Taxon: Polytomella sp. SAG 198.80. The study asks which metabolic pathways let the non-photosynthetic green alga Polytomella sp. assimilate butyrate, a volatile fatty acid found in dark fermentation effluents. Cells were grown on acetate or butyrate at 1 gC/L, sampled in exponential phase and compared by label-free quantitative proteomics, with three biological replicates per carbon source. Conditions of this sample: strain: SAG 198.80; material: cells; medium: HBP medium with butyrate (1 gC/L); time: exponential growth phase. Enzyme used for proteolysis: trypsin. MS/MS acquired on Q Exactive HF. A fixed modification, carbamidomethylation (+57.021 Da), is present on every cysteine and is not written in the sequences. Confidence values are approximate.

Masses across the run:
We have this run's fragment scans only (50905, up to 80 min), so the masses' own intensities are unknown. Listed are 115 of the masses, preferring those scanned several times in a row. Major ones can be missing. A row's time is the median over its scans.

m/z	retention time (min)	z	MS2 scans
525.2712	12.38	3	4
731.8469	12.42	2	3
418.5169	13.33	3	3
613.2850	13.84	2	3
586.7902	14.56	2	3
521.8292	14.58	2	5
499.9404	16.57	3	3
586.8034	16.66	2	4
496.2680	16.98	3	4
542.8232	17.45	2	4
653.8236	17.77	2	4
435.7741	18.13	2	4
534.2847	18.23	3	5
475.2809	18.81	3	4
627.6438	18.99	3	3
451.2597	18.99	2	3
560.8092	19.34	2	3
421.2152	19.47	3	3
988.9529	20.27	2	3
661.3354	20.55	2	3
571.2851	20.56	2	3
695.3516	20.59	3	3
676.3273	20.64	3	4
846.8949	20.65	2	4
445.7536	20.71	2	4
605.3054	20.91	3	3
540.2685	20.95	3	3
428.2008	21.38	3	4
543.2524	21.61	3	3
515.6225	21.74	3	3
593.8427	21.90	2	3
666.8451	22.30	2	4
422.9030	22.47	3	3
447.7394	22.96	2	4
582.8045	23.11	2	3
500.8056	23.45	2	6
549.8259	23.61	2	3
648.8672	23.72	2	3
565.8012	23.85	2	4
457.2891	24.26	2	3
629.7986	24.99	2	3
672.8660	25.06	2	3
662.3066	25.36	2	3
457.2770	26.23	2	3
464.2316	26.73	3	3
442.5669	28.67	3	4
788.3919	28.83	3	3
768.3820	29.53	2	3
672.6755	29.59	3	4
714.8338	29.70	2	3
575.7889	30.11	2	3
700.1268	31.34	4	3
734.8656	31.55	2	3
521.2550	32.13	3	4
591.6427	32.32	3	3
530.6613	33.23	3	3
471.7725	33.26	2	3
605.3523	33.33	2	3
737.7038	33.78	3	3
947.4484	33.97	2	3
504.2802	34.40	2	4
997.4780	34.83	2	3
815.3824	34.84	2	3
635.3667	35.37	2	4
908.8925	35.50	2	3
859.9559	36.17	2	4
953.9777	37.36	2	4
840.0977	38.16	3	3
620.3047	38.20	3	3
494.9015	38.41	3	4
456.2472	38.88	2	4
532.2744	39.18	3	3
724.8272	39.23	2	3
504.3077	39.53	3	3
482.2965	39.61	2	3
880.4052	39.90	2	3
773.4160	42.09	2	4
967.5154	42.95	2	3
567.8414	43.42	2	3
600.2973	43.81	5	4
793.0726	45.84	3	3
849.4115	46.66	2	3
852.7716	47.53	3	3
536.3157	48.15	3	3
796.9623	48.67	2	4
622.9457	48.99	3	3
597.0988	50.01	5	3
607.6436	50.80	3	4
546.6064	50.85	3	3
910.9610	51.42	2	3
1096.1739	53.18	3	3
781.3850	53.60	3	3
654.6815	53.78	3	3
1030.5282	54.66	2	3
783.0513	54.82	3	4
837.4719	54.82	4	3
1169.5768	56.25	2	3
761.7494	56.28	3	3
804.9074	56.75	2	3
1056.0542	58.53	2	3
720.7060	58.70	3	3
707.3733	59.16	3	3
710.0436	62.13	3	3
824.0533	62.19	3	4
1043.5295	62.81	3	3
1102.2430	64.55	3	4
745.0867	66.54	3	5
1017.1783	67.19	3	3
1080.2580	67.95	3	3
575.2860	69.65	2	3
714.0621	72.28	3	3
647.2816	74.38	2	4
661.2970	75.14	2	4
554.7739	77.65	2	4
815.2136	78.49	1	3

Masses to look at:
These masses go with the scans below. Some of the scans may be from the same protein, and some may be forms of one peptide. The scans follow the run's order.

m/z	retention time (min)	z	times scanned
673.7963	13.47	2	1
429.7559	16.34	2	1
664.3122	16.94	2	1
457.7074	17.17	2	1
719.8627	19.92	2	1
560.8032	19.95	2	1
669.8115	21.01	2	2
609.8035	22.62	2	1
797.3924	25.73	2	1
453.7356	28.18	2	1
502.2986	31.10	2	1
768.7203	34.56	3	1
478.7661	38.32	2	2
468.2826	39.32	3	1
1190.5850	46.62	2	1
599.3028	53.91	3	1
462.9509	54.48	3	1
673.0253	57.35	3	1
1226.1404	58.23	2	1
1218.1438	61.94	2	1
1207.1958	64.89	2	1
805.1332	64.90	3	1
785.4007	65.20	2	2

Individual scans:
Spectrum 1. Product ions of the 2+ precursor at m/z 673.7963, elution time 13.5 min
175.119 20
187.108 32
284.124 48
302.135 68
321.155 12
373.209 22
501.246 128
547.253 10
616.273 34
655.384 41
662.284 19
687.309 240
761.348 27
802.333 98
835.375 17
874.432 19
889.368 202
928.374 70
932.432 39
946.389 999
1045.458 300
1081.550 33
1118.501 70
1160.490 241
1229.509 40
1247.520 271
Peak annotations: 175.119 is y1, 501.246 is y3, 616.273 is y4, 687.309 is y5, 802.333 is y6, 889.368 is y7, 946.389 is y8, 1045.458 is y9, 1160.490 is y10, 1247.520 is y11, 187.108 is b2, 302.135 is b3, 321.155 is y2-NH3, 928.374 is y8-H2O, 1229.509 is y11-H2O, 284.124 is b3-H2O
Leading candidate: VSDVGSDADYYR 99%
From: ACT domain-containing protein (PPAR00522_LOCUS12570, A0A7S0V0Y4, Polytomella parva)

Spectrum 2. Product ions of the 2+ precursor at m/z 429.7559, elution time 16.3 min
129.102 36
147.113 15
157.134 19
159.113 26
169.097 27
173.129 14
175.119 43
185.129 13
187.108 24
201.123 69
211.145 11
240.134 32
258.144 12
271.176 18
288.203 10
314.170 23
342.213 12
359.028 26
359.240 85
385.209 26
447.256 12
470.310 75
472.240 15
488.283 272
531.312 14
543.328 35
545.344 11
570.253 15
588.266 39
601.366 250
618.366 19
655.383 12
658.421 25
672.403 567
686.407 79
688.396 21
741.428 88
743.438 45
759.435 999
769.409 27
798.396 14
Peak annotations: 175.119 is y1, 288.203 is y2, 359.240 is y3, 488.283 is y4, 601.366 is y5, 672.403 is y6, 759.435 is y7, 187.108 is b2, 258.144 is b3, 271.176 is y2-NH3, 342.213 is y3-NH3, 655.383 is y6-NH3, 741.428 is y7-H2O, 169.097 is b2-H2O, 240.134 is b3-H2O, 159.113 is a2, 157.134 is internal AI-CO, 185.129 is internal AI, 314.170 is internal AIE, 385.209 is internal AIEA
Leading candidate: VSAIEAIR 99%
From: ACT domain-containing protein (PPAR00522_LOCUS12570, A0A7S0V0Y4, Polytomella parva)

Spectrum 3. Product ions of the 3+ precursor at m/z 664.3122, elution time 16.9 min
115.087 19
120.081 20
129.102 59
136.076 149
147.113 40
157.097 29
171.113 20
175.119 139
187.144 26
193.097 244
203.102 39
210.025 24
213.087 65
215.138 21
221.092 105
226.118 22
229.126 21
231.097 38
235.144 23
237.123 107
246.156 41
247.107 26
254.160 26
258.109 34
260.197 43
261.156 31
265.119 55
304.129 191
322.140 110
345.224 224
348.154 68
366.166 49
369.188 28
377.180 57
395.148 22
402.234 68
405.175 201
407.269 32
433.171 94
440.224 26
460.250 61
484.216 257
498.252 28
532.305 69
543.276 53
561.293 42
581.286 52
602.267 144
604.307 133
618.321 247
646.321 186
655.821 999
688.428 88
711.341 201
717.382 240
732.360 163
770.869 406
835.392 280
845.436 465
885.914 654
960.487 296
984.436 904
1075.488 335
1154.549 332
Peak annotations: 175.119 is y1, 246.156 is y2, 345.224 is y3, 460.250 is y4, 561.293 is y5, 618.321 is y6, 732.360 is y7, 845.436 is y8, 1075.488 is y10, 770.869 is y14++, 835.392 is y15++, 885.914 is y16++, 221.092 is b2, 322.140 is b3, 229.126 is y2-NH3, 655.821 is y12-H2O++, 304.129 is b3-H2O, 433.171 is b4-H2O, 193.097 is a2, 171.113 is internal VA, 203.102 is internal TE-CO, 213.087 is internal PD, 231.097 is internal TE, 237.123 is internal YT-CO, 247.107 is internal YT-H2O, 254.160 is internal PR, 265.119 is internal YT, 369.188 is internal DPR, 484.216 is internal DPRD, 711.341 is internal PRDDLN, 136.076 is imm. Y
Leading candidate: GYTEPDPRDDLNGTDVAR 90%
From: ACT domain-containing protein (PPAR00522_LOCUS12570, A0A7S0V0Y4, Polytomella parva)

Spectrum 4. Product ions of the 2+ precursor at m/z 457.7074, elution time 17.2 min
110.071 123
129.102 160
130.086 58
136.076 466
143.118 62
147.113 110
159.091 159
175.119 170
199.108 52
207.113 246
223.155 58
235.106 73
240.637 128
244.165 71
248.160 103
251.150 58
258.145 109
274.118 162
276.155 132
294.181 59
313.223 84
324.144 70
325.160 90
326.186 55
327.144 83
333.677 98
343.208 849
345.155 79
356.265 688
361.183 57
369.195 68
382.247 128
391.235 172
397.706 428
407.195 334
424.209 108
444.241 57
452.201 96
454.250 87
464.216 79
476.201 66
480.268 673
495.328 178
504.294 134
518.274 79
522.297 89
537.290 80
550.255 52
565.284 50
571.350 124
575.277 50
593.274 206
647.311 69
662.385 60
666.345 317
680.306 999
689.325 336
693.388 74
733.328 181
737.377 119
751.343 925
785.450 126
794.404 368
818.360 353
Peak annotations: 147.113 is y1, 276.155 is y2, 407.195 is y3, 593.274 is y4, 680.306 is y5, 751.343 is y6, 235.106 is b2, 129.102 is y1-H2O, 130.086 is y1-NH3, 258.145 is y2-H2O, 733.328 is y6-H2O, 207.113 is a2, 327.144 is internal ASW-H2O, 345.155 is internal ASW, 136.076 is imm. Y, 159.091 is imm. W
Leading candidate: YASWMEK 99%
From: ACT domain-containing protein (PPAR00522_LOCUS12570, A0A7S0V0Y4, Polytomella parva)

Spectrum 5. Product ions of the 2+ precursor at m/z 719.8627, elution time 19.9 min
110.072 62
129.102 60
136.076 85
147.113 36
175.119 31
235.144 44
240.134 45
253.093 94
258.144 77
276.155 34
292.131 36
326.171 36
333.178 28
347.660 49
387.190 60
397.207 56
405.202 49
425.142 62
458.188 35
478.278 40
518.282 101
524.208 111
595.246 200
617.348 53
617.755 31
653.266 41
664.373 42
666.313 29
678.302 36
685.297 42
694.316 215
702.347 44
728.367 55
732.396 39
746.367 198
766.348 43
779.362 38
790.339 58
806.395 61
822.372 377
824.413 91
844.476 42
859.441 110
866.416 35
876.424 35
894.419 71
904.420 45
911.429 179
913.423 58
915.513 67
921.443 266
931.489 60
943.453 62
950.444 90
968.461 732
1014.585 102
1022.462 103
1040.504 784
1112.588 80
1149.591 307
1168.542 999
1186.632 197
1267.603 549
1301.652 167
Peak annotations: 147.113 is y1, 276.155 is y2, 405.202 is y3, 518.282 is y4, 617.348 is y5, 844.476 is y7, 915.513 is y8, 1014.585 is y9, 1186.632 is y11, 1301.652 is y12, 253.093 is b2, 425.142 is b4, 524.208 is b5, 595.246 is b6, 694.316 is b7, 347.660 is b7++, 822.372 is b8, 921.443 is b9, 129.102 is y1-H2O, 258.144 is y2-H2O, 387.190 is y3-H2O, 1112.588 is y10-NH3, 904.420 is b9-NH3, 110.072 is imm. H
Leading candidate: HDGDVAVQVLEEK 99%
From: ACT domain-containing protein (PPAR00522_LOCUS12570, A0A7S0V0Y4, Polytomella parva)
Probable second peptide in the scan: APVEAGSCSVFVGR, 2+, precursor 718.35. Ions: 175.119 is y1, 397.207 is b4, 478.278 is y4, 664.373 is y6, 824.413 is y7, 968.461 is y9, 1168.542 is y11, 1267.603 is y12

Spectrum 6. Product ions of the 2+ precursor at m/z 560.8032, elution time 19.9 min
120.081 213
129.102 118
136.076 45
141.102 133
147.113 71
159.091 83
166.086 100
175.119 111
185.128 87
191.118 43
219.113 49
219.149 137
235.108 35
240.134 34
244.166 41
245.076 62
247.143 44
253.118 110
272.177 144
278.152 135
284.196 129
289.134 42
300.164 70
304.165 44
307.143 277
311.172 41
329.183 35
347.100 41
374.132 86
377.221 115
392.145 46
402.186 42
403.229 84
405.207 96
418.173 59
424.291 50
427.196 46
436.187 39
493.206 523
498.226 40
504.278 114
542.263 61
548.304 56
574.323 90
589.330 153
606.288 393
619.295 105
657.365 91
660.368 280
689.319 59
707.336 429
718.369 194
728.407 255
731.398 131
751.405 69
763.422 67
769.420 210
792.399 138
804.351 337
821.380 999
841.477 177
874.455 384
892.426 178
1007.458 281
Peak annotations: 147.113 is y1, 405.207 is y4, 504.278 is y5, 619.295 is y6, 718.369 is y7, 874.455 is y9, 247.143 is b2, 304.165 is b3, 403.229 is b4, 129.102 is y1-H2O, 300.164 is y3-H2O, 219.149 is a2, 120.081 is imm. F
Leading candidate: FVGVVDVSNGK 99%
From: ACT domain-containing protein (PPAR00522_LOCUS12570, A0A7S0V0Y4, Polytomella parva)

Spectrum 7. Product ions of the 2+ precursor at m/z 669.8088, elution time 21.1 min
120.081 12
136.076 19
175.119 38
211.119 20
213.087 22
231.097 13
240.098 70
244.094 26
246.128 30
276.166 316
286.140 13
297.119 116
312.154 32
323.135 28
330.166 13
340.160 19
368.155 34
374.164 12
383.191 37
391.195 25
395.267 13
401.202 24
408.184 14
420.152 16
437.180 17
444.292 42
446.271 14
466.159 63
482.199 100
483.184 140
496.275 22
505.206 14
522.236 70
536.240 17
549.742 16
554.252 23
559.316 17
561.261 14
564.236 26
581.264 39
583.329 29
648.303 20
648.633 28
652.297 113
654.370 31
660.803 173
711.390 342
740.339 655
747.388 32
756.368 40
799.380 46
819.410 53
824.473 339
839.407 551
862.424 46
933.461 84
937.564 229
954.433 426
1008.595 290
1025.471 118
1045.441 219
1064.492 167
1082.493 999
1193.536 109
Peak annotations: 175.119 is y1, 276.166 is y2, 391.195 is y3, 522.236 is y4, 740.339 is y6, 839.407 is y7, 954.433 is y8, 1025.471 is y9, 1082.493 is y10, 374.164 is y3-NH3, 505.206 is y4-NH3, 1064.492 is y10-H2O, 1193.536 is y11-NH3, 240.098 is b2-NH3, 297.119 is b3-NH3, 368.155 is b4-NH3, 482.199 is b5-H2O, 483.184 is b5-NH3, 581.264 is b6-H2O, 799.380 is b8-H2O, 1045.441 is b10-H2O, 660.803 is precursor-H2O++, 244.094 is internal GAD, 286.140 is internal ADV, 120.081 is imm. F
Leading candidate: QQGADVAFMDTR 99%
From: ACT domain-containing protein (PPAR00522_LOCUS12570, A0A7S0V0Y4, Polytomella parva)

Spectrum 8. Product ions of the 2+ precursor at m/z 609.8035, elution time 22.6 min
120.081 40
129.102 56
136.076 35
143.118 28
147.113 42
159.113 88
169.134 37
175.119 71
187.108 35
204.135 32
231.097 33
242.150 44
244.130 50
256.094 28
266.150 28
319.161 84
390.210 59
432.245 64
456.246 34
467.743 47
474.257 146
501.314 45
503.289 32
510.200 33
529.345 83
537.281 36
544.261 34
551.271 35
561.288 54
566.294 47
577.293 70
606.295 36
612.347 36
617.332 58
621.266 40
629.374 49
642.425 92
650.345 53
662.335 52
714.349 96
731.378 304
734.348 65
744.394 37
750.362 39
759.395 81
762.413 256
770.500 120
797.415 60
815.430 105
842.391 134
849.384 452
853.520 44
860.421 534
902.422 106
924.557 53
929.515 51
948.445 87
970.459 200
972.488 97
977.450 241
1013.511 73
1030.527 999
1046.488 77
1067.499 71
Peak annotations: 147.113 is y1, 204.135 is y2, 319.161 is y3, 432.245 is y4, 561.288 is y5, 662.335 is y6, 977.450 is y8, 242.150 is b2, 129.102 is y1-H2O, 187.108 is y2-NH3, 544.261 is y5-NH3
Leading candidate: LQEWTELN[+0.9840]GK 90%
From: ACT domain-containing protein (PPAR00522_LOCUS12570, A0A7S0V0Y4, Polytomella parva)

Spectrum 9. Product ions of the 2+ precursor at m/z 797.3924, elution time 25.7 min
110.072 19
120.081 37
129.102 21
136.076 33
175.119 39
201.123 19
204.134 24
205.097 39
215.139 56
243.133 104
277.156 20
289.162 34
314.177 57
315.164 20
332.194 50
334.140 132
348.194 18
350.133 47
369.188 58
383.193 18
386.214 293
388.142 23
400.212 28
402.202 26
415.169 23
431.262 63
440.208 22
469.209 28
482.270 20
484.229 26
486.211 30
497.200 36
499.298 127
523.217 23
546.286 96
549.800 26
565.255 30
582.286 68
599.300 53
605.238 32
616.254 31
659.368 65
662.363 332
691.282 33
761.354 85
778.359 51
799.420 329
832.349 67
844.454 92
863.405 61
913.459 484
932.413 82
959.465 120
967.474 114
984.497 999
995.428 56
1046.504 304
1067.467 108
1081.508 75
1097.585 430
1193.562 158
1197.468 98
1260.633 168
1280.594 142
Peak annotations: 175.119 is y1, 289.162 is y2, 386.214 is y3, 499.298 is y4, 662.363 is y5, 799.420 is y6, 400.212 is y6++, 913.459 is y7, 984.497 is y8, 1097.585 is y9, 1260.633 is y10, 205.097 is b2, 334.140 is b3, 497.200 is b4, 932.413 is b8, 369.188 is y3-NH3, 482.270 is y4-NH3, 967.474 is y8-NH3, 469.209 is a4, 277.156 is internal YL, 348.194 is internal YLA, 350.133 is internal GEY, 415.169 is internal NHY, 486.211 is internal ANHY, 110.072 is imm. H, 120.081 is imm. F, 136.076 is imm. Y
Leading candidate: FGEYLANHYIPNR 99%
From: ACT domain-containing protein (PPAR00522_LOCUS12570, A0A7S0V0Y4, Polytomella parva)

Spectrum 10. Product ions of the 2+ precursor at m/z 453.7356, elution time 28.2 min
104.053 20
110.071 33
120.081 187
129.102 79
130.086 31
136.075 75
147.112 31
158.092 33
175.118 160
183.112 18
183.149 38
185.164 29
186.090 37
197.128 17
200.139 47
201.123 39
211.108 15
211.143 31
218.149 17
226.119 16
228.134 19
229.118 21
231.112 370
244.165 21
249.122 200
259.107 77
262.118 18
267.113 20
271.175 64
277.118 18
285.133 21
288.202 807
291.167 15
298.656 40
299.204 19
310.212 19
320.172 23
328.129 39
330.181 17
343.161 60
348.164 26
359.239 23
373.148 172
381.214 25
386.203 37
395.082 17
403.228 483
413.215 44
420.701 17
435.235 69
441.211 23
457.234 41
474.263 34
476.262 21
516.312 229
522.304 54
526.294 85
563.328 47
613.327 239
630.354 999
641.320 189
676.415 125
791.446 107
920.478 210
Peak annotations: 175.118 is y1, 288.202 is y2, 403.228 is y3, 516.312 is y4, 630.354 is y5, 277.118 is b2, 158.092 is y1-NH3, 271.175 is y2-NH3, 386.203 is y3-NH3, 613.327 is y5-NH3, 259.107 is b2-H2O, 373.148 is b3-H2O, 249.122 is a2, 200.139 is internal NI-CO, 201.123 is internal ID-CO, 228.134 is internal NI, 229.118 is internal ID, 262.118 is internal FN, 343.161 is internal NID, 120.081 is imm. F
Leading candidate: EFNIDLR 95%
From: ACT domain-containing protein (PPAR00522_LOCUS12570, A0A7S0V0Y4, Polytomella parva)
Probable second peptide in the scan: MPIVEDLKYPR, 3+, precursor 454.25. Ions: 435.235 is y3, 563.328 is y4, 676.415 is y5, 920.478 is y7

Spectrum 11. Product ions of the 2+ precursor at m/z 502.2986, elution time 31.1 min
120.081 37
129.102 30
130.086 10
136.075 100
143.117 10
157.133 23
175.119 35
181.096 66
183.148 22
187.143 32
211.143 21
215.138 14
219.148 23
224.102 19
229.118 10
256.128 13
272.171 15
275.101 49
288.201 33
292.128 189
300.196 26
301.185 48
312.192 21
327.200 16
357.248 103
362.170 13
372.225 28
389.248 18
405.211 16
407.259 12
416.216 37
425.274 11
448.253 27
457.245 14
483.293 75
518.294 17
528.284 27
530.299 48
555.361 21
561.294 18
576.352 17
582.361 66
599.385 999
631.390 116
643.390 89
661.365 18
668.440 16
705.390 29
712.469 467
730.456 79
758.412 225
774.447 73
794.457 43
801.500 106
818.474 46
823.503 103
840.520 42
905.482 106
Peak annotations: 175.119 is y1, 288.201 is y2, 389.248 is y3, 599.385 is y5, 300.196 is y5++, 712.469 is y6, 840.520 is y7, 292.128 is b2, 405.211 is b3, 372.225 is y3-NH3, 582.361 is y5-NH3, 823.503 is y7-NH3, 275.101 is b2-NH3, 183.148 is internal IP-CO, 187.143 is internal IT-CO, 211.143 is internal IP, 215.138 is internal IT, 312.192 is internal PIT, 425.274 is internal IPIT, 136.075 is imm. Y
Leading candidate: YQIPITIR 99%
From: ACT domain-containing protein (PPAR00522_LOCUS12570, A0A7S0V0Y4, Polytomella parva)

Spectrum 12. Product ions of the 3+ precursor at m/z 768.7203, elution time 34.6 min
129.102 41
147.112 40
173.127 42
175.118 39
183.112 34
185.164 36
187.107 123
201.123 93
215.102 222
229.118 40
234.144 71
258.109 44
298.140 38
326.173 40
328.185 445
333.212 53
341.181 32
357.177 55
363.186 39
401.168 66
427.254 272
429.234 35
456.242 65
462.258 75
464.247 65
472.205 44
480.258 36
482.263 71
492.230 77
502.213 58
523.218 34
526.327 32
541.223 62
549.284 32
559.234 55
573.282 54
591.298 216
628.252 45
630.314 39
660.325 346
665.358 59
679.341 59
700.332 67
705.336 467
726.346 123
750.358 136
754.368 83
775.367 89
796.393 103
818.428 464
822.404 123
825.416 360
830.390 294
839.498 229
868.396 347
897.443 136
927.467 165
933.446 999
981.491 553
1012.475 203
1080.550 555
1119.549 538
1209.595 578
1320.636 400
Peak annotations: 147.112 is y1, 234.144 is y2, 333.212 is y3, 462.258 is y4, 591.298 is y5, 705.336 is y6, 818.428 is y7, 933.446 is y8, 1119.549 is y10, 215.102 is b2, 328.185 is b3, 427.254 is b4, 526.327 is b5, 129.102 is y1-H2O, 573.282 is y5-H2O, 630.314 is y12-H2O++, 830.390 is y16-H2O++, 187.107 is a2, 173.127 is internal VT-CO, 183.112 is internal VT-H2O, 201.123 is internal VT, 229.118 is internal DL, 357.177 is internal LNE, 401.168 is internal PTSD, 472.205 is internal DLNE, 559.234 is internal PTSDGT
Leading candidate: DVLVVTPTSDGTSVDLNEEVSK 99%
From: ACT domain-containing protein (PPAR00522_LOCUS12570, A0A7S0V0Y4, Polytomella parva)

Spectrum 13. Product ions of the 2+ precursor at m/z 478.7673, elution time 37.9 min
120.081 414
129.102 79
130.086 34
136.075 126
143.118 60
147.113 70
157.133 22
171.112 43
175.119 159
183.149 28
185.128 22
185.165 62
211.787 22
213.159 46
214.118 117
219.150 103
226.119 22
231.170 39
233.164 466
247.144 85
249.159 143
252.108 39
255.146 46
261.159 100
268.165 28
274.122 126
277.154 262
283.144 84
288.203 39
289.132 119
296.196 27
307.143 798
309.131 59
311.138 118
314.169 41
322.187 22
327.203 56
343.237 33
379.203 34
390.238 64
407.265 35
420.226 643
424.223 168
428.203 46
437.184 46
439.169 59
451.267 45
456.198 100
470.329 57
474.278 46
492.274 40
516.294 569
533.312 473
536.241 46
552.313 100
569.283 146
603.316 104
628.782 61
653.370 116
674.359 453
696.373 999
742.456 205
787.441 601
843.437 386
Peak annotations: 147.113 is y1, 307.143 is y2, 420.226 is y3, 533.312 is y4, 696.373 is y5, 843.437 is y6, 261.159 is b2, 424.223 is b3, 129.102 is y1-H2O, 130.086 is y1-NH3, 289.132 is y2-H2O, 233.164 is a2, 249.159 is internal YL-CO, 274.122 is internal LC, 277.154 is internal YL, 283.144 is internal FY-CO, 311.138 is internal FY, 390.238 is internal YLL, 120.081 is imm. F, 136.075 is imm. Y
Leading candidate: LFYLLCK 99%
From: ACT domain-containing protein (PPAR00522_LOCUS12570, A0A7S0V0Y4, Polytomella parva)

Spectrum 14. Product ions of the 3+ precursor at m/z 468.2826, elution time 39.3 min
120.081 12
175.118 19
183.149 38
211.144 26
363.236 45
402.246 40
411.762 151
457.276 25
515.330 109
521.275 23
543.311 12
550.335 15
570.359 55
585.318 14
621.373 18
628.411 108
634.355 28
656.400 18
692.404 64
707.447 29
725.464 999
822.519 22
Peak annotations: 521.275 is y4, 634.355 is y5, 543.311 is b5, 656.400 is b6, 457.276 is y4-CH4SO, 570.359 is y5-CH4SO, 211.144 is b2-NH3
Leading candidate: VKVTDLILNM[+15.9949]IK 90%
From: ACT domain-containing protein (PPAR00522_LOCUS12570, A0A7S0V0Y4, Polytomella parva)

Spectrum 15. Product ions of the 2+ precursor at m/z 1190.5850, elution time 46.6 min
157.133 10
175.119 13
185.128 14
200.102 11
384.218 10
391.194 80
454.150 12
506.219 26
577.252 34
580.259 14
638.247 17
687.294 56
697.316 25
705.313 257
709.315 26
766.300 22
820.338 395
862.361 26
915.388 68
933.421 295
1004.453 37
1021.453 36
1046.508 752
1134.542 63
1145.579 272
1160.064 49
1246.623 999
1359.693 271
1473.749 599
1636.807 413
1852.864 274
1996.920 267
Peak annotations: 175.119 is y1, 391.194 is y3, 506.219 is y4, 577.252 is y5, 705.313 is y6, 820.338 is y7, 933.421 is y8, 1046.508 is y9, 1145.579 is y10, 1246.623 is y11, 1359.693 is y12, 1473.749 is y13, 1636.807 is y14, 1852.864 is y16, 1996.920 is y18, 185.128 is b2, 384.218 is b4, 1021.453 is b10, 1134.542 is b11, 687.294 is y6-H2O, 157.133 is a2, 200.102 is internal AQ
Leading candidate: AIAQGSSEYNITVLIDQADSER 99%
From: ACT domain-containing protein (PPAR00522_LOCUS12570, A0A7S0V0Y4, Polytomella parva)

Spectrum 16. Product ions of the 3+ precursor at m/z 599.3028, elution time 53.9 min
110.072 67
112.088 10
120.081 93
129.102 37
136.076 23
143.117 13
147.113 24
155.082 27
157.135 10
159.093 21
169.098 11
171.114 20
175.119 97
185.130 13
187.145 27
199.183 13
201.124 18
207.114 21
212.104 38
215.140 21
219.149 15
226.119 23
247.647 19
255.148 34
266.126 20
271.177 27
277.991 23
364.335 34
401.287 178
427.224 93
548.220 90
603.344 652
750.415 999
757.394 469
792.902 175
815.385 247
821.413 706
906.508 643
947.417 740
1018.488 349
Peak annotations: 175.119 is y1, 401.287 is y3, 603.344 is y5, 750.415 is y6, 906.508 is y8, 757.394 is y15++, 792.902 is y16++, 821.413 is y17++, 155.082 is b2, 212.104 is b3, 947.417 is b12, 271.177 is y2-NH3, 201.124 is internal VT, 226.119 is internal PGA, 112.088 is imm. R-NH3, 120.081 is imm. F
Leading candidate: GPGAGADVTAAGVFSDLLR and a sodium ion in place of a proton (+21.982 Da), position not fixed by the fragments 90%
From: ACT domain-containing protein (PPAR00522_LOCUS12570, A0A7S0V0Y4, Polytomella parva)

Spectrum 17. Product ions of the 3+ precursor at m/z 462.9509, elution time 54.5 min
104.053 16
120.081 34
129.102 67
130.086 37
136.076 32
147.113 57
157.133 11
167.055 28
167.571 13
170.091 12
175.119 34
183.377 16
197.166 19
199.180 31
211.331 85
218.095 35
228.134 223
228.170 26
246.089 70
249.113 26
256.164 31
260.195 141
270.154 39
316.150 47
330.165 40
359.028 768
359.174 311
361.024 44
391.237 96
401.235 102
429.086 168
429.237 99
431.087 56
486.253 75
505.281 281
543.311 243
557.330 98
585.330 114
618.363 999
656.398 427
Against scan 14, this peptide measures about 16.00 Da lighter. Shared peaks include that scan's b5 and b6. Shifted by that mass: that scan's y4 to 505.281, y5 to 618.363.
Peak annotations: 147.113 is y1, 260.195 is y2, 391.237 is y3, 505.281 is y4, 618.363 is y5, 228.170 is b2, 543.311 is b5, 656.398 is b6, 129.102 is y1-H2O, 130.086 is y1-NH3, 218.095 is internal NM-CO, 228.134 is internal LN, 246.089 is internal NM, 316.150 is internal VTD, 330.165 is internal TDL, 359.174 is internal LNM, 429.237 is internal VTDL, 104.053 is imm. M
Leading candidate: VKVTDLILNMIK 99%
From: ACT domain-containing protein (PPAR00522_LOCUS12570, A0A7S0V0Y4, Polytomella parva)

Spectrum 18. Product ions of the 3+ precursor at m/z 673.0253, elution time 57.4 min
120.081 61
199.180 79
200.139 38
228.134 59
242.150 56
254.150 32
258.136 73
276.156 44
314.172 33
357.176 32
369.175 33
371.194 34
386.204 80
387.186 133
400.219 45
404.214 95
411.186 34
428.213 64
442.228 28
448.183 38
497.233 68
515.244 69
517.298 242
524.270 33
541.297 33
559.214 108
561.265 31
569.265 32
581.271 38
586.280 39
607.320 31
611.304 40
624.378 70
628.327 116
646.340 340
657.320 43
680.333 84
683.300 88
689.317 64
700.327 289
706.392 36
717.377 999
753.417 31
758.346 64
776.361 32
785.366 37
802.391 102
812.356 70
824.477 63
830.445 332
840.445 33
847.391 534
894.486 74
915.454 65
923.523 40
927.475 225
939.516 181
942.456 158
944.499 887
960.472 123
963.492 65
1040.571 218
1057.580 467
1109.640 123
Peak annotations: 276.156 is y2, 404.214 is y3, 517.298 is y4, 646.340 is y5, 717.377 is y6, 944.499 is y8, 1057.580 is y9, 400.219 is b4, 515.244 is b5, 586.280 is b6, 700.327 is b7, 847.391 is b8, 960.472 is b9, 386.204 is y3-H2O, 387.186 is y3-NH3, 628.327 is y5-H2O, 927.475 is y8-NH3, 1040.571 is y9-NH3, 254.150 is b3-H2O, 497.233 is b5-H2O, 569.265 is b6-NH3, 683.300 is b7-NH3, 942.456 is b9-H2O, 200.139 is internal IN-CO, 228.134 is internal IN, 242.150 is internal LQ, 314.172 is internal LAE, 357.176 is internal LQD, 371.194 is internal ELQ, 428.213 is internal LQDA, 442.228 is internal AELQ, 448.183 is internal DANF, 120.081 is imm. F
Leading candidate: ASLQDANFLINLAELQEK 99%
From: ACT domain-containing protein (PPAR00522_LOCUS12570, A0A7S0V0Y4, Polytomella parva)

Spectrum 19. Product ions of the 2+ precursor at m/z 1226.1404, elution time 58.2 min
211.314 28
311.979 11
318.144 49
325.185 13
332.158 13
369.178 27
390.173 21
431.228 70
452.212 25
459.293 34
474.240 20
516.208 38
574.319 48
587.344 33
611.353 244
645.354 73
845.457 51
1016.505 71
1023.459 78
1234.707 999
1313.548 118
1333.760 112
Peak annotations: 611.353 is y5, 1234.707 is y11, 1333.760 is y12, 369.178 is b4-H2O, 516.208 is b5-H2O, 325.185 is internal PVQ
Leading candidate: ESGLM[+15.9949]LELNDVPVQSLVPEPLR 60%
From: ACT domain-containing protein (PPAR00522_LOCUS12570, A0A7S0V0Y4, Polytomella parva), if the peptide is right

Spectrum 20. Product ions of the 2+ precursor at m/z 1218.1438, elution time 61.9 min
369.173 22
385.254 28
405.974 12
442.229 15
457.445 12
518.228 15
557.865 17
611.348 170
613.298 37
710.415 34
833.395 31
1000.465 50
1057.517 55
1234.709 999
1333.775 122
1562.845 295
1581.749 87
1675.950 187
Peak annotations: 385.254 is y3, 611.348 is y5, 710.415 is y6, 1234.709 is y11, 1333.775 is y12, 1562.845 is y14, 518.228 is b5, 369.173 is b4-H2O, 613.298 is b6-H2O, 442.229 is internal LNDV
Leading candidate: ESGLMLELNDVPVQSLVPEPLR 90%
From: ACT domain-containing protein (PPAR00522_LOCUS12570, A0A7S0V0Y4, Polytomella parva)

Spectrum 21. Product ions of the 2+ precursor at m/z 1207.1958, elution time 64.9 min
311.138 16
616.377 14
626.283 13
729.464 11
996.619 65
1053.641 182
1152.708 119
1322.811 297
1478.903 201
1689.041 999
Peak annotations: 616.377 is y6, 729.464 is y7, 996.619 is y10, 1053.641 is y11, 1152.708 is y12, 1322.811 is y14, 1478.903 is y16, 1689.041 is y18, 311.138 is b2, 626.283 is b5
Leading candidate: FYLSDVPIGVGIVGPGLIGGTLIR 90%
From: ACT domain-containing protein (PPAR00522_LOCUS12570, A0A7S0V0Y4, Polytomella parva)

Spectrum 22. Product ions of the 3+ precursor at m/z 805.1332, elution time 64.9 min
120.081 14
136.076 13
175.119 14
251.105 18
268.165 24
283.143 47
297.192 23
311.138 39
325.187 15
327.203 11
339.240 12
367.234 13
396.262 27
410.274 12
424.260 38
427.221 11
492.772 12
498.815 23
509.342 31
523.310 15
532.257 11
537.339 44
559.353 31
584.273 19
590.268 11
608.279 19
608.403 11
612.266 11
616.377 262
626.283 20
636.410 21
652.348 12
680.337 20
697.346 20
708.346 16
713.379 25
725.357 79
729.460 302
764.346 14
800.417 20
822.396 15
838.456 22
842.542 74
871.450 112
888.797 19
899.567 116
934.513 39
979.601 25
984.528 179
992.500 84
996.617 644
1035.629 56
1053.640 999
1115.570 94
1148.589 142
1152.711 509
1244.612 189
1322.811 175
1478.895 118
The same neutral mass as scan 21, in a different charge state and at about the same time. Shared peaks include scan 21's b5, y6, y7, y10, y11, y12, y14 and y16.
Peak annotations: 175.119 is y1, 559.353 is y5, 616.377 is y6, 729.460 is y7, 842.542 is y8, 899.567 is y9, 996.617 is y10, 498.815 is y10++, 1053.640 is y11, 1152.711 is y12, 1322.811 is y14, 1478.895 is y16, 311.138 is b2, 626.283 is b5, 725.357 is b6, 822.396 is b7, 992.500 is b9, 1148.589 is b11, 979.601 is y10-NH3, 1035.629 is y11-H2O, 608.279 is b5-H2O, 283.143 is a2, 268.165 is internal PIG, 325.187 is internal GPGL, 327.203 is internal IGVG, 367.234 is internal VPIG, 537.339 is internal PIGVGI, 120.081 is imm. F, 136.076 is imm. Y
Leading candidate: FYLSDVPIGVGIVGPGLIGGTLIR 99%
From: ACT domain-containing protein (PPAR00522_LOCUS12570, A0A7S0V0Y4, Polytomella parva)

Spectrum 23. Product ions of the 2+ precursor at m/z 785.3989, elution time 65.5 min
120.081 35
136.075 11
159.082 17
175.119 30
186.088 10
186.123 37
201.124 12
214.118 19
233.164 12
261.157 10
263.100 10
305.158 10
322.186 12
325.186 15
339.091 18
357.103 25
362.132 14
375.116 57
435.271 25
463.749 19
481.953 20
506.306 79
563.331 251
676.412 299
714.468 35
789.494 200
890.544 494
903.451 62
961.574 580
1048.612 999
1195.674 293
Peak annotations: 175.119 is y1, 322.186 is y2, 435.271 is y3, 506.306 is y4, 563.331 is y5, 676.412 is y6, 789.494 is y7, 890.544 is y8, 961.574 is y9, 1048.612 is y10, 1195.674 is y11, 375.116 is b4, 305.158 is y2-NH3, 357.103 is b4-H2O, 233.164 is internal LF-CO, 261.157 is internal LF, 263.100 is internal DF, 120.081 is imm. F
Leading candidate: N[+0.9840]GSDFSATILGALFR 90%
From: ACT domain-containing protein (PPAR00522_LOCUS12570, A0A7S0V0Y4, Polytomella parva)

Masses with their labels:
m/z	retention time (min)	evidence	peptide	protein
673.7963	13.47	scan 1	VSDVGSDADYYR	ACT domain-containing protein (A0A7S0V0Y4)
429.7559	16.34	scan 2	VSAIEAIR	ACT domain-containing protein (A0A7S0V0Y4)
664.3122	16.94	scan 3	GYTEPDPRDDLNGTDVAR	ACT domain-containing protein (A0A7S0V0Y4)
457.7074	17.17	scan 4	YASWMEK	ACT domain-containing protein (A0A7S0V0Y4)
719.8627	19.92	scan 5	HDGDVAVQVLEEK	ACT domain-containing protein (A0A7S0V0Y4)
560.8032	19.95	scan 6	FVGVVDVSNGK	ACT domain-containing protein (A0A7S0V0Y4)
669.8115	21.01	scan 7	QQGADVAFMDTR	ACT domain-containing protein (A0A7S0V0Y4)
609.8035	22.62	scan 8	LQEWTELN[+0.9840]GK	ACT domain-containing protein (A0A7S0V0Y4)
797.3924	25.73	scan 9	FGEYLANHYIPNR	ACT domain-containing protein (A0A7S0V0Y4)
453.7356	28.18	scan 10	EFNIDLR	ACT domain-containing protein (A0A7S0V0Y4)
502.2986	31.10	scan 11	YQIPITIR	ACT domain-containing protein (A0A7S0V0Y4)
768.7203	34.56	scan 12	DVLVVTPTSDGTSVDLNEEVSK	ACT domain-containing protein (A0A7S0V0Y4)
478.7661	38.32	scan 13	LFYLLCK	ACT domain-containing protein (A0A7S0V0Y4)
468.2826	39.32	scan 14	VKVTDLILNM[+15.9949]IK	ACT domain-containing protein (A0A7S0V0Y4)
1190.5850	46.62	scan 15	AIAQGSSEYNITVLIDQADSER	ACT domain-containing protein (A0A7S0V0Y4)
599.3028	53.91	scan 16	GPGAGADVTAAGVFSDLLR and a sodium ion in place of a proton (+21.982 Da), position not fixed by the fragments	ACT domain-containing protein (A0A7S0V0Y4)
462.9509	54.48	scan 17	VKVTDLILNMIK	ACT domain-containing protein (A0A7S0V0Y4)
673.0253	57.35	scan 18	ASLQDANFLINLAELQEK	ACT domain-containing protein (A0A7S0V0Y4)
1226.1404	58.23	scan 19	ESGLM[+15.9949]LELNDVPVQSLVPEPLR (uncertain)	ACT domain-containing protein (A0A7S0V0Y4), if the peptide is right
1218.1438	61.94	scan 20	ESGLMLELNDVPVQSLVPEPLR	ACT domain-containing protein (A0A7S0V0Y4)
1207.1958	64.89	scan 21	FYLSDVPIGVGIVGPGLIGGTLIR	ACT domain-containing protein (A0A7S0V0Y4)
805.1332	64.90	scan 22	FYLSDVPIGVGIVGPGLIGGTLIR	ACT domain-containing protein (A0A7S0V0Y4)
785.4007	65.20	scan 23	N[+0.9840]GSDFSATILGALFR	ACT domain-containing protein (A0A7S0V0Y4)

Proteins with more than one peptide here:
- Scans 1, 2, 3, 4, 5, 6, 7, 8, 9, 10, 11, 12, 13, 14, 15, 16, 17, 18, 20, 21, 22 and 23: 20 peptides of ACT domain-containing protein (PPAR00522_LOCUS12570, A0A7S0V0Y4, Polytomella parva). These scans cover residues 132-143, 145-162, 223-263, 266-275, 299-313, 370-377, 389-400, 464-476, 486-493, 528-549, 558-581, 593-599, 637-649, 664-670, 764-781, 789-810, 845-855 and 895-913 of its 922 residues. Scan 19 may belong here too.